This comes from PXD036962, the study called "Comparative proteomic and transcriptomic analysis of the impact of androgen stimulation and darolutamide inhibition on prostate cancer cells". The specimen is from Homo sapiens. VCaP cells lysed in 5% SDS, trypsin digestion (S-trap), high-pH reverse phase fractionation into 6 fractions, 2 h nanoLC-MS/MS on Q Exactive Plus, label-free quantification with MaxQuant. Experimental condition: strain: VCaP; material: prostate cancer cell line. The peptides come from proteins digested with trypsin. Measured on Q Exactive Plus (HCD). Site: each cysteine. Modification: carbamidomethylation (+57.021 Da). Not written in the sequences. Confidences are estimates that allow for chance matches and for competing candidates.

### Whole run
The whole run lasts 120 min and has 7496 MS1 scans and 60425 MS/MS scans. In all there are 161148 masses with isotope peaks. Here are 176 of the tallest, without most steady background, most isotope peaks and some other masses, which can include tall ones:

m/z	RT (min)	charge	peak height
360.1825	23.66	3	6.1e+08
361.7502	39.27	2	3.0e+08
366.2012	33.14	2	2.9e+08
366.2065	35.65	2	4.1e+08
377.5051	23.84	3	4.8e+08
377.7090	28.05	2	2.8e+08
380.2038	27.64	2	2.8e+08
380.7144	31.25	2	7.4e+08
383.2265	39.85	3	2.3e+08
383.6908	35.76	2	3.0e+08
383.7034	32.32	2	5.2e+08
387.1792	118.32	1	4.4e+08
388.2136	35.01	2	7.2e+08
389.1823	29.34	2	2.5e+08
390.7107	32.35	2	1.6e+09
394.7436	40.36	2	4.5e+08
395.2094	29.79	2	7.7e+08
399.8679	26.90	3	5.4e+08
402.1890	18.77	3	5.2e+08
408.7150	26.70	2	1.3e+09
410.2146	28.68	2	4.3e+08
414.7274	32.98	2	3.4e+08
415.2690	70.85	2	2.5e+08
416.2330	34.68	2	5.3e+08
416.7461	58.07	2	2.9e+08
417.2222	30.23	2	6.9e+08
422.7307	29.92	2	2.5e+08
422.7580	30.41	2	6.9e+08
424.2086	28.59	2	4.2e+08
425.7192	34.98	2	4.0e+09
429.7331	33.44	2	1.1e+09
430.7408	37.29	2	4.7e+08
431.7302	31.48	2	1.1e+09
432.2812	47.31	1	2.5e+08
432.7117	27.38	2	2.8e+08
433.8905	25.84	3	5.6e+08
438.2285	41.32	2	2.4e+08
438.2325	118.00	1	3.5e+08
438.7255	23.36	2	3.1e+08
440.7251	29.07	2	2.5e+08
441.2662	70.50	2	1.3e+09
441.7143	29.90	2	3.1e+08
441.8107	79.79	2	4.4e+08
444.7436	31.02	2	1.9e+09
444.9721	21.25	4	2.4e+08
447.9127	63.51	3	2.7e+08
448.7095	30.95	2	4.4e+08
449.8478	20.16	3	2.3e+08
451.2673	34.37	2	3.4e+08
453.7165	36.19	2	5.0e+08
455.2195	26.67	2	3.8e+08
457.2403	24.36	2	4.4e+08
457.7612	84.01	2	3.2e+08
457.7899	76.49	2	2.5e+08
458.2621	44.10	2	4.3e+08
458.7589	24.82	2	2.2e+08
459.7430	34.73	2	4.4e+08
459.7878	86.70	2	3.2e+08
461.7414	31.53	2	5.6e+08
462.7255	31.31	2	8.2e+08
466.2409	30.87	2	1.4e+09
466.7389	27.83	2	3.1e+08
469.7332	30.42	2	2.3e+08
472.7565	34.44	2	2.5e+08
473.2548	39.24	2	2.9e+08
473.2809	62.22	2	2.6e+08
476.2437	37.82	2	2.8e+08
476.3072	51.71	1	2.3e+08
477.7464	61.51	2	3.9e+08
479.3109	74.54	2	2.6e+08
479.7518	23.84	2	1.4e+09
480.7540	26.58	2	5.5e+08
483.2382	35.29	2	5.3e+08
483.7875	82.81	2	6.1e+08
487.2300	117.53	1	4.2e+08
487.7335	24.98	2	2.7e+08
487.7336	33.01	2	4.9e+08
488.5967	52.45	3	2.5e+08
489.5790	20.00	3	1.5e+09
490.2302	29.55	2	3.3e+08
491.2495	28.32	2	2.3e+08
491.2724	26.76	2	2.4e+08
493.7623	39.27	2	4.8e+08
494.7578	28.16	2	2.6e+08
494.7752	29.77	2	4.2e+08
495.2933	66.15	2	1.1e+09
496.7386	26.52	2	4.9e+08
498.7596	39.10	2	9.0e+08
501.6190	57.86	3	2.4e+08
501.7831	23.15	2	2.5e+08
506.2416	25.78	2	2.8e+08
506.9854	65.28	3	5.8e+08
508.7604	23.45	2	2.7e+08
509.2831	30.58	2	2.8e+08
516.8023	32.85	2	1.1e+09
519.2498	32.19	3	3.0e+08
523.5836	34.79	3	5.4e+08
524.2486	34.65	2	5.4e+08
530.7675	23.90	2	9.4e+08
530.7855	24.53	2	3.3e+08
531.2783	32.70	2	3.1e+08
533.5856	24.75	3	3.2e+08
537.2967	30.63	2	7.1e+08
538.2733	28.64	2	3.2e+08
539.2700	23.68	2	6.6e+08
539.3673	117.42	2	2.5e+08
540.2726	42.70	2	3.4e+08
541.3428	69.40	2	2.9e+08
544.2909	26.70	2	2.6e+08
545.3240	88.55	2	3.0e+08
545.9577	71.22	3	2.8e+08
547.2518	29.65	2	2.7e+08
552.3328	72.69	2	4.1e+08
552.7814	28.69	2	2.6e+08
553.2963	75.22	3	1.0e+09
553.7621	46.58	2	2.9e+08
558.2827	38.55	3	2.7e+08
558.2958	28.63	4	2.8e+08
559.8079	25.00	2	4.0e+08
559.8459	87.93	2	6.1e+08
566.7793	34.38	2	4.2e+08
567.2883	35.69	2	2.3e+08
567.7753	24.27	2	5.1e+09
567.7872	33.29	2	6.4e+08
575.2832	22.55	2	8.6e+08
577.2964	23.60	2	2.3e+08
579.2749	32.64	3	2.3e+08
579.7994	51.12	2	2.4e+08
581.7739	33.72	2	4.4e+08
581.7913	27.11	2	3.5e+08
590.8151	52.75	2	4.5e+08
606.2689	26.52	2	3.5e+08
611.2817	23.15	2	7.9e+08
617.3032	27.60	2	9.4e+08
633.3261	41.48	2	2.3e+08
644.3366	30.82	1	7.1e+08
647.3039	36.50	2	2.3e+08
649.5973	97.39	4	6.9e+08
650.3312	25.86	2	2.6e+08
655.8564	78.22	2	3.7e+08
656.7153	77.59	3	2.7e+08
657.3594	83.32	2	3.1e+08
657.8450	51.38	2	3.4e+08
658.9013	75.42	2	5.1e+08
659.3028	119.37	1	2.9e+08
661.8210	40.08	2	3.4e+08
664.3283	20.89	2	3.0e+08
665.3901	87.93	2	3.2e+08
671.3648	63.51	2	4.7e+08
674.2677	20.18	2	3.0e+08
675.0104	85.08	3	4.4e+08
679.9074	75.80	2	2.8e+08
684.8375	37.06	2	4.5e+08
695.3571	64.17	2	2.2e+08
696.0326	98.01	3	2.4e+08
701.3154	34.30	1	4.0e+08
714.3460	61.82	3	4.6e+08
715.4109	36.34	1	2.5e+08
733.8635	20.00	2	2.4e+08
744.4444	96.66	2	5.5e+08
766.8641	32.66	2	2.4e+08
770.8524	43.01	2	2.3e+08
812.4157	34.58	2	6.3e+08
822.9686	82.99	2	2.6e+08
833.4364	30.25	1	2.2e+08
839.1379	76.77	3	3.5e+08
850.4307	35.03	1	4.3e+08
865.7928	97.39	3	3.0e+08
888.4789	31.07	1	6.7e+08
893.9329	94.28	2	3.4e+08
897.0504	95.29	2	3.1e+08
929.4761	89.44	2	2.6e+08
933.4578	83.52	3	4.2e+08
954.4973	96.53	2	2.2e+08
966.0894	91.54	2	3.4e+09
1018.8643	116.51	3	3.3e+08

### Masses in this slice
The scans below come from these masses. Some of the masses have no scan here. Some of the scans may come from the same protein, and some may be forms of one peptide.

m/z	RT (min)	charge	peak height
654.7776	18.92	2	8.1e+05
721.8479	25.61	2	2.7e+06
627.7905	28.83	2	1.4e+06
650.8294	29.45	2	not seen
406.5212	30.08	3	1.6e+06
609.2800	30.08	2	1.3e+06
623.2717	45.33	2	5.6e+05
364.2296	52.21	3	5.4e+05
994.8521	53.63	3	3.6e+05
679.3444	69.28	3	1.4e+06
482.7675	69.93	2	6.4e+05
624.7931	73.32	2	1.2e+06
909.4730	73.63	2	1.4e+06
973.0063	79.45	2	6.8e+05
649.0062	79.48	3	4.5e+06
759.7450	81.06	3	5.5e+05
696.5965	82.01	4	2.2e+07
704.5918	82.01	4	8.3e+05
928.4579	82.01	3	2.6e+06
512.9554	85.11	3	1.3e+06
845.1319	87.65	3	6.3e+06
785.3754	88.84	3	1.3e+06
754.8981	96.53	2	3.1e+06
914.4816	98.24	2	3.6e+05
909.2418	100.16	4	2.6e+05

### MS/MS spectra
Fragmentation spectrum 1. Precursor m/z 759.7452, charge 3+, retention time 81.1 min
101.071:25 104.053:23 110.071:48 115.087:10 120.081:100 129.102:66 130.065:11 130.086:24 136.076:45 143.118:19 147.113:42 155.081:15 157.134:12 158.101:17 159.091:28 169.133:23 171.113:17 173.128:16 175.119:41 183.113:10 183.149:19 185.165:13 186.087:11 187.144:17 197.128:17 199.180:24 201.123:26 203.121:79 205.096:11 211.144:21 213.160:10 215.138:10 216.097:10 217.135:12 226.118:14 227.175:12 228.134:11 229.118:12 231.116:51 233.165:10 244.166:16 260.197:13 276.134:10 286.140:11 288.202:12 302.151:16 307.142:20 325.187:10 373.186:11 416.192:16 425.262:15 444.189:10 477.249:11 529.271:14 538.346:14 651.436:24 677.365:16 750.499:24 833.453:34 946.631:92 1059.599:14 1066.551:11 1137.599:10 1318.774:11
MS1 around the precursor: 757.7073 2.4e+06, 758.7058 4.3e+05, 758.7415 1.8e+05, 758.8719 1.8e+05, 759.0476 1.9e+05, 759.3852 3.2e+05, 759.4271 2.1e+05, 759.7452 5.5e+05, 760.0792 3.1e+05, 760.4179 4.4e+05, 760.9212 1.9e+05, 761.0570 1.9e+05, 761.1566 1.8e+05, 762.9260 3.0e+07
Ions assigned:
m/z 101.071: immonium Q
m/z 104.053: immonium M
m/z 110.071: immonium H
m/z 120.081: immonium F
m/z 175.119: y1
m/z 203.121: a2
m/z 231.116: b2
m/z 286.140: int VDA
m/z 288.202: y2
m/z 302.151: int GPF
m/z 325.187: int QPV
m/z 373.186: int PFQ
m/z 416.192: int NGPF
m/z 425.262: y3
m/z 538.346: y4
m/z 651.436: y5
m/z 750.499: y6
m/z 946.631: y8
m/z 1318.774: y11
Interpretation: MVVDAANSNGPFQPVVLLHIR (90%)
Protein: Serine/threonine-protein phosphatase 2A 56 kDa regulatory subunit gamma isoform (PPP2R5C, Q13362)

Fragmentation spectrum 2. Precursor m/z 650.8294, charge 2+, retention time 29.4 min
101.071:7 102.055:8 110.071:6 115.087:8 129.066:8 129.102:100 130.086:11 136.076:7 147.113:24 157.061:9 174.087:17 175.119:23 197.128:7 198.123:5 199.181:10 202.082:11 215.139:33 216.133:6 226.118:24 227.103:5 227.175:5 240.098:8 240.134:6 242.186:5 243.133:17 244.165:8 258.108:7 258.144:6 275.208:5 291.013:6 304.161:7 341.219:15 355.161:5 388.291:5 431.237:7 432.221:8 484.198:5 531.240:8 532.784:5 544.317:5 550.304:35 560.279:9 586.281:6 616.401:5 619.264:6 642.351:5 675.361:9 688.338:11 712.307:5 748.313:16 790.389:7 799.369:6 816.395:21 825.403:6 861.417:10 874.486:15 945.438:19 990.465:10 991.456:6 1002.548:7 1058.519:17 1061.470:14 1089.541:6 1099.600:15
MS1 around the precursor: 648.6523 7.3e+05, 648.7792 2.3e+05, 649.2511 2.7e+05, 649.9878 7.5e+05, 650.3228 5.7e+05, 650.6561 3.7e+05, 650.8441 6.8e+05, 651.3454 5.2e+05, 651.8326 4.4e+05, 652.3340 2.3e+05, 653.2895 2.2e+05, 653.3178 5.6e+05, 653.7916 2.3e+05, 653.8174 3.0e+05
Ions assigned:
m/z 101.071: immonium Q
m/z 102.055: a1
m/z 175.119: y1
m/z 215.139: a2
m/z 243.133: b2
m/z 304.161: y2
m/z 432.221: y3
m/z 560.279: y4
m/z 688.338: y5
m/z 799.369: y6-NH3
m/z 816.395: y6
m/z 945.438: y7
m/z 1058.519: y8
Interpretation: EILEQQQQER (99%)
Protein: Zinc finger protein 277 (ZNF277, Q9NRM2)
Probably co-isolated: NSPQEEVELKK, 2+, precursor 650.84. Ions: y1 147.113, b2 202.082, y2 275.208, y3 388.291, y5 616.401, y7 874.486, y8 1002.548, y9 1099.600

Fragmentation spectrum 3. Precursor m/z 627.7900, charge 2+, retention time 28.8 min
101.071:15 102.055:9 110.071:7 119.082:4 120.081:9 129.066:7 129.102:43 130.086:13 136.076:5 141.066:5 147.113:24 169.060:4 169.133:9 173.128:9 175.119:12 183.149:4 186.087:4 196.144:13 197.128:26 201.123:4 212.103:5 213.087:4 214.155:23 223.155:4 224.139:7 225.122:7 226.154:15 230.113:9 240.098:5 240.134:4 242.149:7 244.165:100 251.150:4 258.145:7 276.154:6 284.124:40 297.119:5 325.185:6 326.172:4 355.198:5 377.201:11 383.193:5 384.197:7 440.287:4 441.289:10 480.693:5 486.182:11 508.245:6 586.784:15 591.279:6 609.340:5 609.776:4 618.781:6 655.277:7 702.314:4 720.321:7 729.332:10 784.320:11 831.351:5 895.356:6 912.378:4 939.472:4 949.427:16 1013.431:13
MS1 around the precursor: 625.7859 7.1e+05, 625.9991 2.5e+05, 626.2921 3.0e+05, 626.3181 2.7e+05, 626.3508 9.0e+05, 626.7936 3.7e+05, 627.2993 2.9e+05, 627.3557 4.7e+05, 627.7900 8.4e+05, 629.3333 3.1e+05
Ions assigned:
m/z 101.071: a1
m/z 102.055: immonium E
m/z 129.102: y1-H2O
m/z 130.086: y1-NH3
m/z 147.113: y1
m/z 214.155: a2
m/z 224.139: b2-H2O
m/z 225.122: b2-NH3
m/z 242.149: b2
m/z 258.145: y2-H2O
m/z 276.154: y2
m/z 325.185: b3-H2O
m/z 326.172: b3-NH3
m/z 377.201: y3
m/z 508.245: y4
m/z 591.279: y5-CH4SO
m/z 618.781: precursor-H2O(2+)
m/z 655.277: y5
m/z 720.321: y6-CH4SO
m/z 784.320: y6
m/z 895.356: y7-NH3
m/z 912.378: y7
m/z 949.427: y8-CH4SO
m/z 1013.431: y8
Interpretation: QLTQEM(+15.99)MTEK (95%)
Protein: Kinectin (KTN1, Q86UP2)

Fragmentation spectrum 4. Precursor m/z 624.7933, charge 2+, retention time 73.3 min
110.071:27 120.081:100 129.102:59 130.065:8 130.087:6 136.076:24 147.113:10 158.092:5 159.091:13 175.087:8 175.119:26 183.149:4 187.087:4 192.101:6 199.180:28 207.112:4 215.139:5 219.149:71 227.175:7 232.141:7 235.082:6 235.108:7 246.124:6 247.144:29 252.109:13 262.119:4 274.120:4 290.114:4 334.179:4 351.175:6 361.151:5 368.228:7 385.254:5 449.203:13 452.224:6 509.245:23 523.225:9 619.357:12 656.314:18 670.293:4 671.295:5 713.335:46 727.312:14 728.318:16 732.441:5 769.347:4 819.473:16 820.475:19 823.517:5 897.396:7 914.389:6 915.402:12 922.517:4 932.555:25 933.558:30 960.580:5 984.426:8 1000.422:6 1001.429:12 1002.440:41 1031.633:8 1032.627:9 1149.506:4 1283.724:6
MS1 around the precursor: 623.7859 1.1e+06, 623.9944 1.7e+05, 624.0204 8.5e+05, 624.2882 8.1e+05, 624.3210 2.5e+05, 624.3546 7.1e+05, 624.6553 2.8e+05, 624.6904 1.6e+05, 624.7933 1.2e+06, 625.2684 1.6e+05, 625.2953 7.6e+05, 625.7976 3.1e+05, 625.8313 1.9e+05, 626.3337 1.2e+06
Ions assigned:
m/z 120.081: immonium F
m/z 136.076: immonium Y
m/z 158.092: y1-NH3
m/z 159.091: immonium W
m/z 175.119: y1
m/z 207.112: int FS-CO
m/z 219.149: a2
m/z 232.141: y2
m/z 235.108: int FS
m/z 247.144: b2
m/z 262.119: int GFG
m/z 290.114: int SW(+15.99)
m/z 334.179: b3
m/z 452.224: y4
m/z 509.245: y5
m/z 656.314: y6
m/z 713.335: y7
m/z 915.402: y8
m/z 984.426: y9-H2O
m/z 1002.440: y9
m/z 1149.506: y10
Interpretation: VFSW(+15.99)GFGGYGR (90%)
Protein: Protein RCC2 (RCC2, Q9P258)

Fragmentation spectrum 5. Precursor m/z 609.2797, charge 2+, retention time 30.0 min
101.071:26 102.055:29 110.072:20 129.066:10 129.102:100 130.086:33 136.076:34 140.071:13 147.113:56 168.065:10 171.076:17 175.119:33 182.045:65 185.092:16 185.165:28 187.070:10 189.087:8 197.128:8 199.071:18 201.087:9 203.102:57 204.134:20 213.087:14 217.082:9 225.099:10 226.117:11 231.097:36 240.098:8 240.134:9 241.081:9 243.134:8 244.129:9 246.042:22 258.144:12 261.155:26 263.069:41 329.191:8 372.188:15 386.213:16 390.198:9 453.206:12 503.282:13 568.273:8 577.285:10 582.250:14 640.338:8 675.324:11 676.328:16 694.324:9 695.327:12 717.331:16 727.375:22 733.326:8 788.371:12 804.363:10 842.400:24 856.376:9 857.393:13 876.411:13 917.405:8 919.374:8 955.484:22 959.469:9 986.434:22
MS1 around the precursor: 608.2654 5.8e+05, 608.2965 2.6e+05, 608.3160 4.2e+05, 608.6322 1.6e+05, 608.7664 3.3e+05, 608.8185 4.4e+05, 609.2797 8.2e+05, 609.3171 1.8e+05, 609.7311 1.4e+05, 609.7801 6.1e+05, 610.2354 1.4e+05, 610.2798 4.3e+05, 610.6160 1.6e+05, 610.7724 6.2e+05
Ions assigned:
m/z 102.055: immonium E
m/z 110.072: immonium H
m/z 129.102: y1-H2O
m/z 130.086: y1-NH3
m/z 147.113: y1
m/z 199.071: b2-CH4SO
m/z 244.129: y2-NH3
m/z 261.155: y2
m/z 263.069: b2
m/z 372.188: y3-H2O
m/z 390.198: y3
m/z 453.206: int LDSH
m/z 503.282: y4
m/z 640.338: y5
m/z 727.375: y6
m/z 842.400: y7
m/z 955.484: y8
Interpretation: DM(+15.99)LDSHLENK (99%)
Protein: NIF3-like protein 1 (NIF3L1, Q9GZT8)

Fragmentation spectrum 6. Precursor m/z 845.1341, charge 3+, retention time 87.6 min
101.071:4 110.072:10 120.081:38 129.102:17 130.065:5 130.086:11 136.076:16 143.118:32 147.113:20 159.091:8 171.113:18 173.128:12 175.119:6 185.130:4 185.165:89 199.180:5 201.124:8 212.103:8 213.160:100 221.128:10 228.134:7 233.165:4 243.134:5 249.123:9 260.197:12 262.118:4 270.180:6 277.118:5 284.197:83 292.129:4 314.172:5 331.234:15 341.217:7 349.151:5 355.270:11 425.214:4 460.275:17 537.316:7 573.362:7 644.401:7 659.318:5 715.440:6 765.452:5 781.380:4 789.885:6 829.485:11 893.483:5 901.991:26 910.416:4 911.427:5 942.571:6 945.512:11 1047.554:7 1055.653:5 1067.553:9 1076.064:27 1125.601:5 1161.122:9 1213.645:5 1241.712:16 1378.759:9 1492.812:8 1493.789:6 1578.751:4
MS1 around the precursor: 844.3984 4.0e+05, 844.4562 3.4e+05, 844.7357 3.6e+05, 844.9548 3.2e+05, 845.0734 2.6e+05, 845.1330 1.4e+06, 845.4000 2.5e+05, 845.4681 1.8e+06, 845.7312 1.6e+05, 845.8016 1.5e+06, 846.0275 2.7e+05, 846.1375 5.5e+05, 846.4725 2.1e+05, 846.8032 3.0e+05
Ions assigned:
m/z 110.072: immonium H
m/z 120.081: immonium F
m/z 129.102: y1-H2O
m/z 130.086: y1-NH3
m/z 143.118: int VA-CO
m/z 147.113: y1
m/z 171.113: int VA
m/z 185.130: int AI
m/z 185.165: a2
m/z 212.103: int PN
m/z 213.160: b2
m/z 228.134: int LN
m/z 243.134: int EL
m/z 260.197: y2
m/z 262.118: int GGF
m/z 270.180: int VAV
m/z 284.197: b3
m/z 292.129: int GFS
m/z 314.172: int AIE
m/z 331.234: y3
m/z 341.217: int LLN
m/z 349.151: int GGFS
m/z 425.214: int PNVN
m/z 460.275: y4
m/z 573.362: y5
m/z 644.401: y6
m/z 715.440: y7
m/z 829.485: y8
m/z 893.483: y17-NH3(2+)
m/z 901.991: y17(2+)
m/z 942.571: y9
m/z 1047.554: y20(2+)
m/z 1055.653: y10
m/z 1067.553: y21-NH3(2+)
m/z 1076.064: y21(2+)
m/z 1125.601: y22(2+)
m/z 1161.122: y23(2+)
m/z 1241.712: y12
m/z 1378.759: y13
m/z 1492.812: y14
Interpretation: LVAVGGFSPNVNHGELLNAAIEALK (99%)
Protein: CDKN2A-interacting protein (CDKN2AIP, Q9NXV6)

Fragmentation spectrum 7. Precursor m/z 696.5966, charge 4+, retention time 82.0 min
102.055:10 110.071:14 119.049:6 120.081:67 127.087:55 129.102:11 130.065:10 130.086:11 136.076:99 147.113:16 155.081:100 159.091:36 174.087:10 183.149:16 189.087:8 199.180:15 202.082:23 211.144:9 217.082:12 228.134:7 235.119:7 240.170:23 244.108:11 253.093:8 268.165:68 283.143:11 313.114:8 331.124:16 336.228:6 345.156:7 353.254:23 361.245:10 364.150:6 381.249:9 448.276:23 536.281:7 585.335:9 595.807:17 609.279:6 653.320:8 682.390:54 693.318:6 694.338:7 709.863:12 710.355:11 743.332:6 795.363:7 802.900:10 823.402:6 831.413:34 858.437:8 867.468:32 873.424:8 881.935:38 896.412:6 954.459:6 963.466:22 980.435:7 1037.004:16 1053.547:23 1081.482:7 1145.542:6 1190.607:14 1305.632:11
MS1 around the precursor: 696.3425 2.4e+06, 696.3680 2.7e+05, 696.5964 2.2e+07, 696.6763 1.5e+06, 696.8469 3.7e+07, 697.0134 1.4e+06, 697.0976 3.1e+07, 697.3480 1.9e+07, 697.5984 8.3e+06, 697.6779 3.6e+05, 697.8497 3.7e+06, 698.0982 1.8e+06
Ions assigned:
m/z 102.055: immonium E
m/z 110.071: immonium H
m/z 120.081: immonium F
m/z 127.087: a2
m/z 129.102: y1-H2O
m/z 130.086: y1-NH3
m/z 136.076: immonium Y
m/z 147.113: y1
m/z 155.081: b2
m/z 159.091: immonium W
m/z 174.087: int NS-CO
m/z 183.149: int PL-CO
m/z 189.087: int ST
m/z 202.082: int NS
m/z 211.144: int PL
m/z 217.082: int SE
m/z 228.134: y6(3+)
m/z 235.119: int PH
m/z 240.170: a3
m/z 244.108: int GW
m/z 253.093: int DH
m/z 268.165: b3
m/z 313.114: int NSE-H2O
m/z 331.124: int NSE
m/z 345.156: int TGW
m/z 353.254: a4
m/z 361.245: y3
m/z 364.150: int SEF
m/z 381.249: b4
m/z 448.276: y4
m/z 536.281: int PHSTI
m/z 585.335: y5
m/z 595.807: y10(2+)
m/z 653.320: y11(2+)
m/z 682.390: y6
m/z 694.338: b7-NH3
m/z 709.863: y12(2+)
m/z 802.900: y13(2+)
m/z 831.413: y14(2+)
m/z 858.437: b8
m/z 867.468: y8
m/z 873.424: y15-NH3(2+)
m/z 881.935: y15(2+)
m/z 954.459: y16-H2O(2+)
m/z 963.466: y16(2+)
m/z 1037.004: y17(2+)
m/z 1053.547: y9
m/z 1190.607: y10
m/z 1305.632: y11
Interpretation: GPLINSEFYTGWLDHWGQPHSTIK (99%)
Protein: Beta-galactosidase (GLB1, P16278)

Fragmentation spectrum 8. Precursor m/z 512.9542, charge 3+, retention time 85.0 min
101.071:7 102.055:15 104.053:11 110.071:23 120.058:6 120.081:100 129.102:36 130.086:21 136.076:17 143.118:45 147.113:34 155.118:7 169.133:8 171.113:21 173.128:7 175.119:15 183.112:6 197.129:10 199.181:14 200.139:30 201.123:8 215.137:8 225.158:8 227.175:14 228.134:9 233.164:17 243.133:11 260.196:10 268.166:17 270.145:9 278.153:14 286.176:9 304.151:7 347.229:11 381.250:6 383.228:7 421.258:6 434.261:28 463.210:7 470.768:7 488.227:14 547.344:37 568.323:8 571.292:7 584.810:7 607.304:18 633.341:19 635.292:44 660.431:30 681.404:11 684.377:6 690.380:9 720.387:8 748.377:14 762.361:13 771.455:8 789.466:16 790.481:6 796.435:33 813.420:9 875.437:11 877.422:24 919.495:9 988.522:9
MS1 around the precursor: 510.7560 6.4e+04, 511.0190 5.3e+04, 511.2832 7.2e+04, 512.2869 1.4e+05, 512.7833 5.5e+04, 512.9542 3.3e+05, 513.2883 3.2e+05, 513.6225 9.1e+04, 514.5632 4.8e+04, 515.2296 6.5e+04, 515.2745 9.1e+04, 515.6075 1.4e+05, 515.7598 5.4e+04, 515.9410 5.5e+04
Ions assigned:
m/z 102.055: immonium E
m/z 104.053: immonium M
m/z 120.081: immonium F
m/z 129.102: y1-H2O
m/z 130.086: y1-NH3
m/z 147.113: y1
m/z 260.196: y2
m/z 347.229: y3
m/z 434.261: y4
m/z 488.227: b4
m/z 547.344: y5
m/z 607.304: a5
m/z 635.292: b5
m/z 660.431: y6
m/z 684.377: b6-CH4SO
m/z 720.387: a6
m/z 748.377: b6
m/z 771.455: y7-H2O
m/z 789.466: y7
m/z 813.420: b7-CH4SO
m/z 877.422: b7
Interpretation: M(+15.99)RPSFLEIISSIK (99%)
Protein: Insulin-like growth factor 1 receptor (IGF1R, P08069)

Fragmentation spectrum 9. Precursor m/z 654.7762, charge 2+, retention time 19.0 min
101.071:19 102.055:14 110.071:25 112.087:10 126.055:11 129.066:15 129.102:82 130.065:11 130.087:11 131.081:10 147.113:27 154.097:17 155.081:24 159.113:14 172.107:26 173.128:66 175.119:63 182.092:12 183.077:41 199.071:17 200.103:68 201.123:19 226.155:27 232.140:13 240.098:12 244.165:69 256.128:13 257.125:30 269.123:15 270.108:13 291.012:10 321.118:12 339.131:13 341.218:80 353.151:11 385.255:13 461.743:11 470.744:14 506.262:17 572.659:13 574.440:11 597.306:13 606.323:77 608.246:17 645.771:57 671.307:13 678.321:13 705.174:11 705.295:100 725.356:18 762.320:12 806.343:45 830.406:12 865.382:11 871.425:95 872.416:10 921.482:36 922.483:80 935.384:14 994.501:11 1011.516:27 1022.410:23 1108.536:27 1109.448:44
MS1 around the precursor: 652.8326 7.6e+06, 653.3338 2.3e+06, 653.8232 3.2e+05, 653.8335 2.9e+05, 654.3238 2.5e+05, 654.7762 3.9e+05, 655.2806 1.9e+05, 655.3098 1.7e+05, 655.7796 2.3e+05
Ions assigned:
m/z 101.071: a1
m/z 102.055: immonium E
m/z 112.087: immonium R-NH3
m/z 172.107: a2
m/z 175.119: y1
m/z 182.092: b2-H2O
m/z 183.077: b2-NH3
m/z 200.103: b2
m/z 256.128: int TPG
m/z 269.123: b3-H2O
m/z 270.108: b3-NH3
m/z 353.151: y6(2+)
m/z 608.246: y5
m/z 645.771: precursor-H2O(2+)
m/z 705.295: y6
m/z 806.343: y7
m/z 935.384: y8
m/z 1022.410: y9
m/z 1109.448: y10
Interpretation: QASSETPGCTDR (99%)
Protein: TBC1 domain family member 5 (TBC1D5, Q92609)

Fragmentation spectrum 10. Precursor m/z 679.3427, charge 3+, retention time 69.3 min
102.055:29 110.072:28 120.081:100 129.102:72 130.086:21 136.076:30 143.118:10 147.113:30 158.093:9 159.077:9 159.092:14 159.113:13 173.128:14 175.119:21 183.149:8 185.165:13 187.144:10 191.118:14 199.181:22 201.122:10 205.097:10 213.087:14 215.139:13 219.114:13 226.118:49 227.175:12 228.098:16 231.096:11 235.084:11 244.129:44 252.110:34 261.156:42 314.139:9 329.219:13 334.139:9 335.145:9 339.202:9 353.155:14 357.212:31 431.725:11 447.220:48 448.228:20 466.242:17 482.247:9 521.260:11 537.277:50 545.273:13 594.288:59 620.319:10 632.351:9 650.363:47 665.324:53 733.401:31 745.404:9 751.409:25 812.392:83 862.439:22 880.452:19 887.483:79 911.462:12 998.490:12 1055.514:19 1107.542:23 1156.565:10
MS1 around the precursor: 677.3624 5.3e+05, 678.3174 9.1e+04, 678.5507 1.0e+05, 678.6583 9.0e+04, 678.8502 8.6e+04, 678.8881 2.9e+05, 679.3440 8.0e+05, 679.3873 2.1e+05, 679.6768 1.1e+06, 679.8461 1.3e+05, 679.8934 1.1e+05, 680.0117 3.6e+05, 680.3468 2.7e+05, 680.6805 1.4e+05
Ions assigned:
m/z 102.055: immonium E
m/z 110.072: immonium H
m/z 120.081: immonium F
m/z 129.102: y1-H2O
m/z 130.086: y1-NH3
m/z 147.113: y1
m/z 159.077: int TG
m/z 187.144: int TL-CO
m/z 191.118: int FA-CO
m/z 205.097: int FG
m/z 213.087: int TE-H2O
m/z 215.139: int TL
m/z 219.114: int FA
m/z 231.096: int TE
m/z 235.084: b2-NH3
m/z 244.129: y2-NH3
m/z 252.110: b2
m/z 261.156: y2
m/z 334.139: int FGE
m/z 335.145: b3-H2O
m/z 353.155: b3
m/z 431.725: b8-H2O(2+)
m/z 447.220: y4
m/z 448.228: b4-H2O
m/z 466.242: b4
m/z 482.247: b9-H2O(2+)
m/z 537.277: b5
m/z 594.288: y5
m/z 632.351: b6-H2O
m/z 650.363: b6
m/z 665.324: y6
m/z 733.401: b7-H2O
m/z 751.409: b7
m/z 812.392: y7
m/z 862.439: b8-H2O
m/z 880.452: b8
m/z 911.462: y8
m/z 998.490: y9
m/z 1055.514: y10
m/z 1107.542: b11-H2O
m/z 1156.565: y11
Interpretation: NHTLALTETGSVFAFGENK (99%)
Protein: Protein RCC2 (RCC2, Q9P258)

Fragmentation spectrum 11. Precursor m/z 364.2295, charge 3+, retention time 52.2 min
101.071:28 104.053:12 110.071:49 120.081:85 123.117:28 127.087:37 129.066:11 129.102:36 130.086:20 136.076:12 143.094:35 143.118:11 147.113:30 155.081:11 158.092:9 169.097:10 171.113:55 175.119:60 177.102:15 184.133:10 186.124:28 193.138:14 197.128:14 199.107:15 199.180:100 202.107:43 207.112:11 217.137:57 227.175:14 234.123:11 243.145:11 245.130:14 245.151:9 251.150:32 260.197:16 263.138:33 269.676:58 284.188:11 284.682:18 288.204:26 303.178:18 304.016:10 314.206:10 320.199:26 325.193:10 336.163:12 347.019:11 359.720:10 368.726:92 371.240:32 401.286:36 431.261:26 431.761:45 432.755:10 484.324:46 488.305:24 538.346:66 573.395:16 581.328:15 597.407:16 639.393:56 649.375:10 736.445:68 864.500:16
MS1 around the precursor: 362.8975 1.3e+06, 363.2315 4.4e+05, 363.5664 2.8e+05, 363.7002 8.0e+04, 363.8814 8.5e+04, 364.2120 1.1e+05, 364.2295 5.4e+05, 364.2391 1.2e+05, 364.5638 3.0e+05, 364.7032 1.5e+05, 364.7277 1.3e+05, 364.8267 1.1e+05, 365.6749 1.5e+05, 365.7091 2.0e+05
Ions assigned:
m/z 110.071: immonium H
m/z 158.092: y1-NH3
m/z 175.119: y1
m/z 199.180: a2
m/z 227.175: b2
m/z 269.676: y4(2+)
m/z 288.204: y2
m/z 320.199: y5(2+)
m/z 336.163: int PTH
m/z 359.720: y6-H2O(2+)
m/z 368.726: y6(2+)
m/z 401.286: y3
m/z 432.755: y8(2+)
m/z 538.346: y4
m/z 639.393: y5
m/z 736.445: y6
m/z 864.500: y8
Interpretation: LLGAPTHILR (99%)
Protein: Mediator of RNA polymerase II transcription subunit 14 (MED14, O60244)

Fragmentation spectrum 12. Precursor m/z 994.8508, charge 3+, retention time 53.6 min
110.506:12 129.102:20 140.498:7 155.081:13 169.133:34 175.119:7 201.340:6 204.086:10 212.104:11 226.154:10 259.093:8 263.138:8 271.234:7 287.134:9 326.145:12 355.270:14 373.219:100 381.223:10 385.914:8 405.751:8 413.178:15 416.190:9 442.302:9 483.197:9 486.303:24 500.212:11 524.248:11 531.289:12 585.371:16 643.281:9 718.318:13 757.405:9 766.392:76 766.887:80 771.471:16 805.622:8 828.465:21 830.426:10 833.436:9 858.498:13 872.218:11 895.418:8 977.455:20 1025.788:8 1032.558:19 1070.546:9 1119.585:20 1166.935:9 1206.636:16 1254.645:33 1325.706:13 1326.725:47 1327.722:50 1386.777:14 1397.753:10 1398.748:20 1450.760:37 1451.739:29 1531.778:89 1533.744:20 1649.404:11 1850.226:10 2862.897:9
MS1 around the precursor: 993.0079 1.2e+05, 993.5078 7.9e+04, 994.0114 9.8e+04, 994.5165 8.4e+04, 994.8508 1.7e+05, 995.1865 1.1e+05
Ions assigned:
m/z 155.081: int PG
m/z 169.133: b3-H2O(2+)
m/z 175.119: y1
m/z 212.104: int GGP
m/z 326.145: int PGGN
m/z 355.270: b3
m/z 373.219: y3
m/z 413.178: int PGGNS
m/z 442.302: b4
m/z 486.303: y4
m/z 500.212: int PGGNSS
m/z 585.371: y5
m/z 766.392: y16(2+)
m/z 766.887: y16(2+)+i
m/z 771.471: y7
m/z 828.465: b8
m/z 858.498: y8
m/z 1032.558: y10
m/z 1119.585: y11
m/z 1206.636: y12
m/z 1254.645: b14
m/z 1386.777: b16-CH4SO
m/z 1450.760: b16
m/z 1531.778: y16
Interpretation: KLISPAM(+15.99)APGSAGGPVPGGNSSSSSSVVIPTR as its M+1 isotope (90%)
Protein: TBC1 domain family member 5 (TBC1D5, Q92609)

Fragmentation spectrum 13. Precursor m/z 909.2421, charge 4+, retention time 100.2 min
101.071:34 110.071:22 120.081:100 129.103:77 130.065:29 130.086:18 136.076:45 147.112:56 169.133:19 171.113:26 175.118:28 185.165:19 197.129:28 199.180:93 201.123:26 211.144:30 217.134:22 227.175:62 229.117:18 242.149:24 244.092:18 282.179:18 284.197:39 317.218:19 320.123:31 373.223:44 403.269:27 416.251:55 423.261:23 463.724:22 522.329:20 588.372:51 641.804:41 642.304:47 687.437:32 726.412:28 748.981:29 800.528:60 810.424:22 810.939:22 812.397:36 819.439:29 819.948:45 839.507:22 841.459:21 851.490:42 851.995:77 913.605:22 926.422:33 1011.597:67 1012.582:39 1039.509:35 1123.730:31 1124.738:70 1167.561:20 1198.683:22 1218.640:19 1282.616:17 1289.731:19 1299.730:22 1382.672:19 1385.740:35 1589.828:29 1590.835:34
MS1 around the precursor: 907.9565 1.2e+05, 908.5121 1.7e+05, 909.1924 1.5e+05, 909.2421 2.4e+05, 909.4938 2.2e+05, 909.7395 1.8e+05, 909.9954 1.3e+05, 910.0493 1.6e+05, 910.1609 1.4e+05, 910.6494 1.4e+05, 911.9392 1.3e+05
Ions assigned:
m/z 101.071: immonium Q
m/z 110.071: immonium H
m/z 129.103: y1-H2O
m/z 130.086: y1-NH3
m/z 147.112: y1
m/z 242.149: int LAG
m/z 317.218: y3
m/z 463.724: b8(2+)
m/z 588.372: y6
m/z 641.804: b11(2+)
m/z 642.304: b11(2+)+i
m/z 687.437: y7
m/z 800.528: y8
m/z 812.397: b7
m/z 913.605: y9
m/z 926.422: b8
m/z 1039.509: b9
m/z 1167.561: b10
m/z 1282.616: b11
m/z 1589.828: b14-H2O
m/z 1590.835: b14-NH3
Interpretation: VM(+15.99)DTHLVNIQDVILQENLEKEDQILVSLAGLK (90%)
Protein: TBC1 domain family member 5 (TBC1D5, Q92609)
Probably co-isolated: IIGFSTSVTALGFVLYK, 2+, precursor 908.52. Ions: b2 227.175, b3 284.197, y3 423.261, y4 522.329, y6 726.412

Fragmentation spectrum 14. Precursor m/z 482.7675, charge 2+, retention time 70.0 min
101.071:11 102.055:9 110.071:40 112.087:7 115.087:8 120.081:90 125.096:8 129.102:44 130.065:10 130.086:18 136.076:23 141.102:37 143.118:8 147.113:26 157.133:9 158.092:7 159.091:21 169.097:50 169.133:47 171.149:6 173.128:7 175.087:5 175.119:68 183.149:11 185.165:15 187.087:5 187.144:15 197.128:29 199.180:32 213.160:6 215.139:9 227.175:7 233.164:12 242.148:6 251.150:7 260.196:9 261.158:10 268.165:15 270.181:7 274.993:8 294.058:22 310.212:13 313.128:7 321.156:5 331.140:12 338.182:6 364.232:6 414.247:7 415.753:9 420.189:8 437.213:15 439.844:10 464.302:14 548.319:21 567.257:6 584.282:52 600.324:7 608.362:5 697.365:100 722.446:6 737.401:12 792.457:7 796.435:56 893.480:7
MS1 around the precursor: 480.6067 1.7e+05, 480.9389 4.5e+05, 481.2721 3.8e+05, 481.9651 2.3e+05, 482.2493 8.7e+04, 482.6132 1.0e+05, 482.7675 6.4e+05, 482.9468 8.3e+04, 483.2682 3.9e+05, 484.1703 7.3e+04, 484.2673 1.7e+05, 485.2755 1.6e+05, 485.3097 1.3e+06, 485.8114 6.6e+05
Ions assigned:
m/z 112.087: immonium R-NH3
m/z 120.081: immonium F
m/z 141.102: a2
m/z 158.092: y1-NH3
m/z 169.097: b2
m/z 169.133: int PV-CO
m/z 175.119: y1
m/z 185.165: int VL-CO
m/z 197.128: int PV
m/z 213.160: int VL
m/z 233.164: int LF-CO
m/z 261.158: int LF
m/z 268.165: b3
m/z 310.212: int PVL
m/z 420.189: y3-NH3
m/z 437.213: y3
m/z 567.257: y4-NH3
m/z 584.282: y4
m/z 697.365: y5
m/z 796.435: y6
m/z 893.480: y7
Interpretation: APVLFFDR (99%)
Protein: ATP-binding cassette sub-family C member 4 (ABCC4, O15439)

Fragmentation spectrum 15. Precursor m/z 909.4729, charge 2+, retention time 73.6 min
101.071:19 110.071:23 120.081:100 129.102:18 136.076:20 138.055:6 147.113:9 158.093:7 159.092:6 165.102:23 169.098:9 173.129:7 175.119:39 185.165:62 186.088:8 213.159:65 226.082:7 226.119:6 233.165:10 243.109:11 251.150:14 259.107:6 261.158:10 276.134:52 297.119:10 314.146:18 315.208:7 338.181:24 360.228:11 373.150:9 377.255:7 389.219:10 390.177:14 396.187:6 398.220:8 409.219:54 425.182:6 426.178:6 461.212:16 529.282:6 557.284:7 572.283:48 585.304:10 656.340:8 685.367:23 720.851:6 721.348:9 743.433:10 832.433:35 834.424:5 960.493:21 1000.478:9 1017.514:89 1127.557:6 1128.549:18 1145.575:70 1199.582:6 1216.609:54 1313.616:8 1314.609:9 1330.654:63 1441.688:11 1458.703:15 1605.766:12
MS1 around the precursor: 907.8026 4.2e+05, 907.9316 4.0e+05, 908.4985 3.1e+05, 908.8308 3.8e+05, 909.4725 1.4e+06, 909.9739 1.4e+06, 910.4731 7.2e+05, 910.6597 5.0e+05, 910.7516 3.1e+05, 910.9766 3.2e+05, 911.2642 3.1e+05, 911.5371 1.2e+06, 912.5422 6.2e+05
Ions assigned:
m/z 101.071: immonium Q
m/z 120.081: immonium F
m/z 136.076: immonium Y
m/z 158.093: y1-NH3
m/z 175.119: y1
m/z 185.165: a2
m/z 186.088: int NA
m/z 213.159: b2
m/z 233.165: int LF-CO
m/z 243.109: int QN
m/z 261.158: int LF
m/z 276.134: int FQ
m/z 314.146: int QNA
m/z 338.181: y2
m/z 360.228: b3
m/z 389.219: int LFQ
m/z 390.177: int FQN
m/z 409.219: y3
m/z 461.212: int FQNA
m/z 572.283: y4
m/z 585.304: b5-NH3
m/z 656.340: b6-NH3
m/z 685.367: y5
m/z 721.348: y12-NH3(2+)
m/z 832.433: y6
m/z 960.493: y7
m/z 1017.514: y8
m/z 1128.549: y9-NH3
m/z 1145.575: y9
m/z 1199.582: y10-NH3
m/z 1216.609: y10
m/z 1313.616: y11-NH3
m/z 1314.609: y11-NH3+i
m/z 1330.654: y11
m/z 1441.688: y12-NH3
m/z 1458.703: y12
m/z 1605.766: y13
Interpretation: VLFQNAQGQFLYAYR (99%)
Protein: tRNA endonuclease ANKZF1 (ANKZF1, Q9H8Y5)

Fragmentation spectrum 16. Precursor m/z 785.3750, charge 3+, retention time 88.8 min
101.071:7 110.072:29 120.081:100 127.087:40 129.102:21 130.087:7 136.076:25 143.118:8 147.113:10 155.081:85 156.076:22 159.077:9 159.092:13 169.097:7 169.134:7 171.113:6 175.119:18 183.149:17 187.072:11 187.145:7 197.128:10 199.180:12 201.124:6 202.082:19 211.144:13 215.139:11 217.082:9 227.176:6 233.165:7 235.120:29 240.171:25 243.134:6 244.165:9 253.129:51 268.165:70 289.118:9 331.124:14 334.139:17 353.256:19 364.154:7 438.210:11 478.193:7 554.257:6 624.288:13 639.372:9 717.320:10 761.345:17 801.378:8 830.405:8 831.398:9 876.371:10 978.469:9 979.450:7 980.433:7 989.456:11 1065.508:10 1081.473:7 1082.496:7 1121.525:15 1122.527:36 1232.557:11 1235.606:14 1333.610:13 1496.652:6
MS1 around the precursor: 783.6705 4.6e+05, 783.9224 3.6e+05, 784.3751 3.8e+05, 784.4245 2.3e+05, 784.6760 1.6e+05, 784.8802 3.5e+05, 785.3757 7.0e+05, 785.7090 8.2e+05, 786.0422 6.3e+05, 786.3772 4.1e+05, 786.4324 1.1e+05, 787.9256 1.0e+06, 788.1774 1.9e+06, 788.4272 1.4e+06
Against scan 7, the neutral mass is about 429.25 Da lighter. Recurring here: that scan's b2 and b3. Moved by the same mass: scan 7's y5 to 156.076 (y1 here), y6 to 253.129 (y2 here), y8 to 438.210 (y4 here), y9 to 624.288 (y5 here), y10 to 761.345 (y6 here).
Ions assigned:
m/z 101.071: immonium Q
m/z 110.072: immonium H
m/z 120.081: immonium F
m/z 127.087: a2
m/z 136.076: immonium Y
m/z 155.081: b2
m/z 156.076: y1
m/z 159.077: int TG
m/z 159.092: immonium W
m/z 183.149: int PL-CO
m/z 199.180: int LI-CO
m/z 202.082: int NS
m/z 211.144: int PL
m/z 217.082: int SE
m/z 227.176: int LI
m/z 235.120: y2-H2O
m/z 240.171: a3
m/z 253.129: y2
m/z 268.165: b3
m/z 331.124: int NSE
m/z 438.210: y4
m/z 478.193: int NSEF
m/z 624.288: y5
m/z 761.345: y6
m/z 876.371: y7
m/z 989.456: y8
m/z 1232.557: y10
m/z 1333.610: y11
m/z 1496.652: y12
Interpretation: GPLINSEFYTGWLDHWGQPH (99%)
Protein: Beta-galactosidase (GLB1, P16278)

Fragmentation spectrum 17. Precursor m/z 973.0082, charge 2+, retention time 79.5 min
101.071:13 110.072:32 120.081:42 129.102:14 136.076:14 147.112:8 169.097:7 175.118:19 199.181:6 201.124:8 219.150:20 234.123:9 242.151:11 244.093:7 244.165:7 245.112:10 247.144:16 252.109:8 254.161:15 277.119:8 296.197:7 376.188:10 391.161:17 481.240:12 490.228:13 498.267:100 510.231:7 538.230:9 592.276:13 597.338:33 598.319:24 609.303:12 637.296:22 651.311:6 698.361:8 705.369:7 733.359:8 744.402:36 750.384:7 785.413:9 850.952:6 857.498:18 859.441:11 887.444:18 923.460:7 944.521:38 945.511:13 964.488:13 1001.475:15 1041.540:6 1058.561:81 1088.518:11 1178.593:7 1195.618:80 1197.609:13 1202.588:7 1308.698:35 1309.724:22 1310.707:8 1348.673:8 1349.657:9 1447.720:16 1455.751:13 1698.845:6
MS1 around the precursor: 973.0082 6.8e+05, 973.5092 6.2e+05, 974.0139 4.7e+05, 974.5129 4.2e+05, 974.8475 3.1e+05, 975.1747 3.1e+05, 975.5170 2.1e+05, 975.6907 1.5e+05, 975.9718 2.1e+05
Ions assigned:
m/z 110.072: immonium H
m/z 120.081: immonium F
m/z 201.124: int SI
m/z 219.150: a2
m/z 244.093: int EN
m/z 245.112: y2
m/z 247.144: b2
m/z 252.109: int HN
m/z 254.161: int PR
m/z 277.119: int FE
m/z 376.188: b3
m/z 391.161: int FEN
m/z 481.240: y4-NH3
m/z 490.228: b4
m/z 498.267: y4
m/z 538.230: int FENF
m/z 597.338: y5
m/z 598.319: y10(2+)
m/z 609.303: a5
m/z 637.296: b5
m/z 733.359: b6-NH3
m/z 744.402: y6
m/z 750.384: b6
m/z 785.413: y13(2+)
m/z 850.952: b14(2+)
m/z 857.498: y7
m/z 859.441: a7
m/z 887.444: b7
m/z 923.460: y15(2+)
m/z 944.521: y8
m/z 964.488: precursor-NH3(2+)
m/z 1001.475: b8
m/z 1041.540: y9-NH3
m/z 1058.561: y9
m/z 1088.518: b9
m/z 1178.593: y10-NH3
m/z 1195.618: y10
m/z 1308.698: y11
m/z 1348.673: b11
m/z 1447.720: b12
m/z 1455.751: y12
m/z 1698.845: y14
Interpretation: VFENFLHNSIFVPRPE (99%)
Protein: Insulin-like growth factor 1 receptor (IGF1R, P08069)

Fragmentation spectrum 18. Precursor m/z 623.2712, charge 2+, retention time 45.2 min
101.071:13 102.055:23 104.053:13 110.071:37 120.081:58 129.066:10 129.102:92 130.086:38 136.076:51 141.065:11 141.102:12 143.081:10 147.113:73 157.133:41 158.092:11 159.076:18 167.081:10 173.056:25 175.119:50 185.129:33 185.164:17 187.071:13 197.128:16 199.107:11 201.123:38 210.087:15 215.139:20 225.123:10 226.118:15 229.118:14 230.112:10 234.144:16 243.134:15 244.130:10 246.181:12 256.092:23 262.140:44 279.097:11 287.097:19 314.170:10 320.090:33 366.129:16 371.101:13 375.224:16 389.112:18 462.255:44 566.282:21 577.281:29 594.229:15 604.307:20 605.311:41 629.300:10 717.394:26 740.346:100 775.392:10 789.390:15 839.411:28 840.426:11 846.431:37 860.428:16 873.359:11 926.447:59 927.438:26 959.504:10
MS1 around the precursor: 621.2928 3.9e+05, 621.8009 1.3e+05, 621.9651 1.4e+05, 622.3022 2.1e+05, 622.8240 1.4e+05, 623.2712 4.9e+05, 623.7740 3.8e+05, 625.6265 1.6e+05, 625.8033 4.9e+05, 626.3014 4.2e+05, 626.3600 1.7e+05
Ions assigned:
m/z 104.053: immonium M
m/z 129.102: y1-H2O
m/z 130.086: y1-NH3
m/z 136.076: immonium Y
m/z 147.113: y1
m/z 173.056: b2
m/z 244.130: y2-H2O
m/z 256.092: b3-CH4SO
m/z 262.140: y2
m/z 320.090: b3
m/z 366.129: int YDS
m/z 375.224: y3
m/z 389.112: b4-H2O
m/z 462.255: y4
m/z 577.281: y5
m/z 740.346: y6
m/z 839.411: y7
m/z 926.447: y8
Interpretation: DGM(+15.99)SVYDSLDK (99%)
Protein: Serine/threonine-protein kinase A-Raf (ARAF, P10398)

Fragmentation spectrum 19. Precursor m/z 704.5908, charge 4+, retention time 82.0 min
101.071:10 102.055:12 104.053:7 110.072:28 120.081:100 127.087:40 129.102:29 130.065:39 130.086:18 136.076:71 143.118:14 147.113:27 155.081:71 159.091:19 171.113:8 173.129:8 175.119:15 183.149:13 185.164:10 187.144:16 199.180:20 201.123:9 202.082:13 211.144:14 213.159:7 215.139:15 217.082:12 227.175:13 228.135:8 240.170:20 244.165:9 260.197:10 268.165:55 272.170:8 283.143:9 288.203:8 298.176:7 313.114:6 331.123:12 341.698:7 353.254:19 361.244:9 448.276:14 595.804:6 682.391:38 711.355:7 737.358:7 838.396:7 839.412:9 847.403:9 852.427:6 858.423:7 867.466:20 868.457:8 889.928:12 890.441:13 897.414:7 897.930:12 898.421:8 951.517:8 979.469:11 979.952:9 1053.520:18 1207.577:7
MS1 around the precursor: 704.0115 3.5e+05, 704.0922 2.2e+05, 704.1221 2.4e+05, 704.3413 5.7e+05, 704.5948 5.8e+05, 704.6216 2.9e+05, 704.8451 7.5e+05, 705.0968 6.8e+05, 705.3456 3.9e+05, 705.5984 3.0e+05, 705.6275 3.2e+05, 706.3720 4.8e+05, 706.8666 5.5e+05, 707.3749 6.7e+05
Relative to scan 7, the neutral mass is about 31.98 Da heavier. The peaks in common include that scan's b3, y1, y3, y4, y6, y6(3+), y8 and y10(2+). Shifted by that mass, divided by the ion's charge: scan 7's y14(2+) to 847.403, y15(2+) to 897.930, y16(2+) to 979.469.
Ions assigned:
m/z 101.071: immonium Q
m/z 102.055: immonium E
m/z 110.072: immonium H
m/z 120.081: immonium F
m/z 127.087: a2
m/z 129.102: y1-H2O
m/z 130.086: y1-NH3
m/z 136.076: immonium Y
m/z 147.113: y1
m/z 155.081: b2
m/z 159.091: immonium W
m/z 183.149: int PL-CO
m/z 187.144: int TI-CO
m/z 199.180: int LI-CO
m/z 202.082: int NS
m/z 211.144: int PL
m/z 215.139: int TI
m/z 217.082: int SE
m/z 227.175: int LI
m/z 228.135: y6(3+)
m/z 240.170: a3
m/z 260.197: y2
m/z 268.165: b3
m/z 313.114: int NSE-H2O
m/z 331.123: int NSE
m/z 341.698: y6(2+)
m/z 361.244: y3
m/z 448.276: y4
m/z 595.804: y10(2+)
m/z 682.391: y6
m/z 838.396: y14-H2O(2+)
m/z 847.403: y14(2+)
m/z 867.466: y8
m/z 897.930: y15(2+)
m/z 979.469: y16(2+)
Interpretation: GPLINSEFYTGW(+31.99)LDHWGQPHSTIK (75%); else GPLINSEFYTGWLDHW(+31.99)GQPHSTIK (10%)
Protein: Beta-galactosidase (GLB1, P16278)

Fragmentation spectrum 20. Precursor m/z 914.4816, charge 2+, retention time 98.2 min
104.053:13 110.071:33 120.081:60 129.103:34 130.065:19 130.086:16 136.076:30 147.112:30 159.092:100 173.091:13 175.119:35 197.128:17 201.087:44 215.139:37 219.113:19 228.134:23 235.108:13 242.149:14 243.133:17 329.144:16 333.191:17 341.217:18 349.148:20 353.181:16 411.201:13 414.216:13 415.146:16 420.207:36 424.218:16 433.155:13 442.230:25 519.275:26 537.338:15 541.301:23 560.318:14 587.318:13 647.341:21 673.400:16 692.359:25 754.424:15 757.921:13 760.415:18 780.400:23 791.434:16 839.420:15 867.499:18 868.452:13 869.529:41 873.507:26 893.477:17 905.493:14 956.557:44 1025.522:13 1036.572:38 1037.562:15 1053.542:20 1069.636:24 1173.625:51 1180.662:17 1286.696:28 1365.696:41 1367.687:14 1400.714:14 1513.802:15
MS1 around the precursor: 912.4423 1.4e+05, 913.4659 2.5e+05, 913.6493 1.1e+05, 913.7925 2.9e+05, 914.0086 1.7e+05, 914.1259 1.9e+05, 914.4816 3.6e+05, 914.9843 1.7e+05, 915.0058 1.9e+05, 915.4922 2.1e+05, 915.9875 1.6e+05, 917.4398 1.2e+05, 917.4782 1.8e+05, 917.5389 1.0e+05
Ions assigned:
m/z 129.103: y1-H2O
m/z 130.086: y1-NH3
m/z 147.112: y1
m/z 159.092: immonium W
m/z 215.139: a2
m/z 243.133: b2
m/z 333.191: y2
m/z 341.217: int LNL
m/z 411.201: b3-H2O
m/z 537.338: int PVLNL
m/z 560.318: y4
m/z 673.400: y5
m/z 869.529: y7
m/z 956.557: y8
m/z 1069.636: y9
m/z 1180.662: y10-H2O
Interpretation: EIWSNELSPVLNLWK (90%)
Protein: Cytoplasmic dynein 2 heavy chain 1 (DYNC2H1, Q8NCM8)
Probably co-isolated: EAIGAVIHYLLQVGSEK, 2+, precursor 914.01. Ions: b2 201.087, y4 420.207, b5 442.230, y5 519.275, y7 760.415, b8 791.434, y8 873.507, y9 1036.572, y10 1173.625

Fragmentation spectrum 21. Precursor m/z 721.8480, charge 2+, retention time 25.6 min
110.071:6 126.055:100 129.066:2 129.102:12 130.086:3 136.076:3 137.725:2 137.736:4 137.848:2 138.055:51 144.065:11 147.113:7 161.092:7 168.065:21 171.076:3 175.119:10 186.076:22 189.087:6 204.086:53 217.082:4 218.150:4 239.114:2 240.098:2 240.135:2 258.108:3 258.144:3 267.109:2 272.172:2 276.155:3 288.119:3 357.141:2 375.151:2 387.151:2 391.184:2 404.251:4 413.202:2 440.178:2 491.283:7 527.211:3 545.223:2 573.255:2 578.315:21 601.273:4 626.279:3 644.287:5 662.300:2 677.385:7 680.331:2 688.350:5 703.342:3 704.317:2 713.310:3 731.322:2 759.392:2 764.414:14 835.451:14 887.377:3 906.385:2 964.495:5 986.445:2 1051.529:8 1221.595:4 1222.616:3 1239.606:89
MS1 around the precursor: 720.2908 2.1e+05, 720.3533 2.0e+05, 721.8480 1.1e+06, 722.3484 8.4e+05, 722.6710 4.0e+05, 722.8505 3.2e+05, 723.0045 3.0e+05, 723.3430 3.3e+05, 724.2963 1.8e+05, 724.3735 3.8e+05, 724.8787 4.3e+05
Ions assigned:
m/z 129.102: y1-H2O
m/z 130.086: y1-NH3
m/z 138.055: HexNAc fragment
m/z 144.065: HexNAc fragment
m/z 147.113: y1
m/z 161.092: a2
m/z 168.065: HexNAc-2H2O
m/z 171.076: b2-H2O
m/z 186.076: HexNAc-H2O
m/z 189.087: b2
m/z 204.086: HexNAc
m/z 217.082: int SE
m/z 218.150: y2
m/z 240.135: int ASV-H2O
m/z 258.108: b3-H2O
m/z 258.144: int ASV
m/z 288.119: int SEA
m/z 375.151: int SSEA
m/z 387.151: b4-H2O
m/z 404.251: y4
m/z 491.283: y5
m/z 545.223: b6-H2O
m/z 578.315: y6
m/z 644.287: b7-H2O
m/z 662.300: b7
m/z 677.385: y7
m/z 731.322: b8-H2O
m/z 764.414: y8
m/z 835.451: y9
m/z 964.495: y10
m/z 1051.529: y11
m/z 1239.606: Y0
Interpretation: TSSEASVSSSVAK + O-linked sugar of composition HexNAc1 (+203.079 Da) (site open) (90%)
Protein: CDKN2A-interacting protein (CDKN2AIP, Q9NXV6)

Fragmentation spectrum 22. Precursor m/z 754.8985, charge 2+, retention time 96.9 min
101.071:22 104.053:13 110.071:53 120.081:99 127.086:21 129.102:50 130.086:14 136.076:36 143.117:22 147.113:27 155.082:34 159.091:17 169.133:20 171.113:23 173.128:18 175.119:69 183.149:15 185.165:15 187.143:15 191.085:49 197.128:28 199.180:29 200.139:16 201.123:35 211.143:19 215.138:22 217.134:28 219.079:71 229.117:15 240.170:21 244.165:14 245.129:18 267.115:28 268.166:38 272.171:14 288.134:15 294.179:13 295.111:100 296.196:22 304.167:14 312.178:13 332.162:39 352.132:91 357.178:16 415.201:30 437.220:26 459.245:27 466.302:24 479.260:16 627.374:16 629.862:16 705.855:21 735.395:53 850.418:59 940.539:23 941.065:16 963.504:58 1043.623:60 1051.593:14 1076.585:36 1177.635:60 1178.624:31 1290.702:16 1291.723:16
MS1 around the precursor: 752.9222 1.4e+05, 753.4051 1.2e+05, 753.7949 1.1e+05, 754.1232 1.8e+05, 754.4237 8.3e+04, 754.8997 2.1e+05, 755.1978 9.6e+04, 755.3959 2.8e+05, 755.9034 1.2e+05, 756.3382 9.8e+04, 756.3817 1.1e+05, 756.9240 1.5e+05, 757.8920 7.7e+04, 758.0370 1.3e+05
Ions assigned:
m/z 104.053: immonium M
m/z 110.071: immonium H
m/z 120.081: immonium F
m/z 136.076: immonium Y
m/z 155.082: b2-CH4SO
m/z 175.119: y1
m/z 187.143: int LT-CO
m/z 191.085: a2
m/z 197.128: int LT-H2O
m/z 201.123: int LD-CO
m/z 215.138: int LT
m/z 219.079: b2
m/z 229.117: int LD
m/z 268.166: b3-CH4SO
m/z 304.167: a3
m/z 312.178: y2
m/z 332.162: b3
m/z 415.201: b4-H2O
m/z 459.245: y3
m/z 735.395: y5
m/z 850.418: y6
m/z 963.504: y7
m/z 1076.585: y8
m/z 1177.635: y9
Interpretation: M(+15.99)ALTLLDYLFHR (99%)
Protein: Protein BANP (BANP, Q8N9N5)

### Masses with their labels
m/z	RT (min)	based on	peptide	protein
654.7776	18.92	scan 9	QASSETPGCTDR	TBC1D5
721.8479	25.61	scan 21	TSSEASVSSSVAK plus O-linked sugar of composition HexNAc1 (+203.079 Da), site not determined	CDKN2AIP
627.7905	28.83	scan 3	QLTQEM(+15.99)MTEK	KTN1
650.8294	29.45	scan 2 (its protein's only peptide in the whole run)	EILEQQQQER	ZNF277 (rests on one peptide)
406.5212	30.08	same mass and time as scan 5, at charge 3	DM(+15.99)LDSHLENK	NIF3L1
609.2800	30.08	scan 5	DM(+15.99)LDSHLENK	NIF3L1
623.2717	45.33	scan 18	DGM(+15.99)SVYDSLDK	ARAF
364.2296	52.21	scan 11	LLGAPTHILR	MED14
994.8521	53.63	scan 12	KLISPAM(+15.99)APGSAGGPVPGGNSSSSSSVVIPTR as its M+1 isotope	TBC1D5
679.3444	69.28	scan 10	NHTLALTETGSVFAFGENK	RCC2
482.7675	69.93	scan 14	APVLFFDR	ABCC4
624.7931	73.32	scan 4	VFSW(+15.99)GFGGYGR	RCC2
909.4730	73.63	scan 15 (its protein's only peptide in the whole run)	VLFQNAQGQFLYAYR	ANKZF1 (rests on one peptide)
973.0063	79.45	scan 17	VFENFLHNSIFVPRPE	IGF1R
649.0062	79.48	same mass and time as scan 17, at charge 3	VFENFLHNSIFVPRPE	IGF1R
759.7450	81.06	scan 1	MVVDAANSNGPFQPVVLLHIR	PPP2R5C
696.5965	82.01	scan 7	GPLINSEFYTGWLDHWGQPHSTIK	GLB1
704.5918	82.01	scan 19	GPLINSEFYTGW(+31.99)LDHWGQPHSTIK (site uncertain)	GLB1
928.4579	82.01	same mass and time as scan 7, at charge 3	GPLINSEFYTGWLDHWGQPHSTIK	GLB1
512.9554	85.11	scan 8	M(+15.99)RPSFLEIISSIK	IGF1R
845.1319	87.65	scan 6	LVAVGGFSPNVNHGELLNAAIEALK	CDKN2AIP
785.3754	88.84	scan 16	GPLINSEFYTGWLDHWGQPH	GLB1
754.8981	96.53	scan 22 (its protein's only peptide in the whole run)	M(+15.99)ALTLLDYLFHR	BANP (rests on one peptide)
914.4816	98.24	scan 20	EIWSNELSPVLNLWK	DYNC2H1
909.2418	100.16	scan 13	VM(+15.99)DTHLVNIQDVILQENLEKEDQILVSLAGLK	TBC1D5

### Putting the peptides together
- Scans 4 and 10: 2 peptides of Protein RCC2 (RCC2, Q9P258). These scans cover residues 212-230 and 351-361 of its 522 residues.
- Scans 6 and 21: 2 peptides of CDKN2A-interacting protein (CDKN2AIP, Q9NXV6). These scans cover residues 323-335 and 451-475 of its 580 residues.
- Scans 7, 16 and 19: 2 peptides of Beta-galactosidase (GLB1, P16278). These scans cover residues 262-285 of its 677 residues.
- Scans 8 and 17: 2 peptides of Insulin-like growth factor 1 receptor (IGF1R, P08069). These scans cover residues 721-736 and 1255-1267 of its 1367 residues.
- Scans 9, 12 and 13: 3 peptides of TBC1 domain family member 5 (TBC1D5, Q92609). These scans cover residues 467-498, 612-643 and 698-709 of its 795 residues.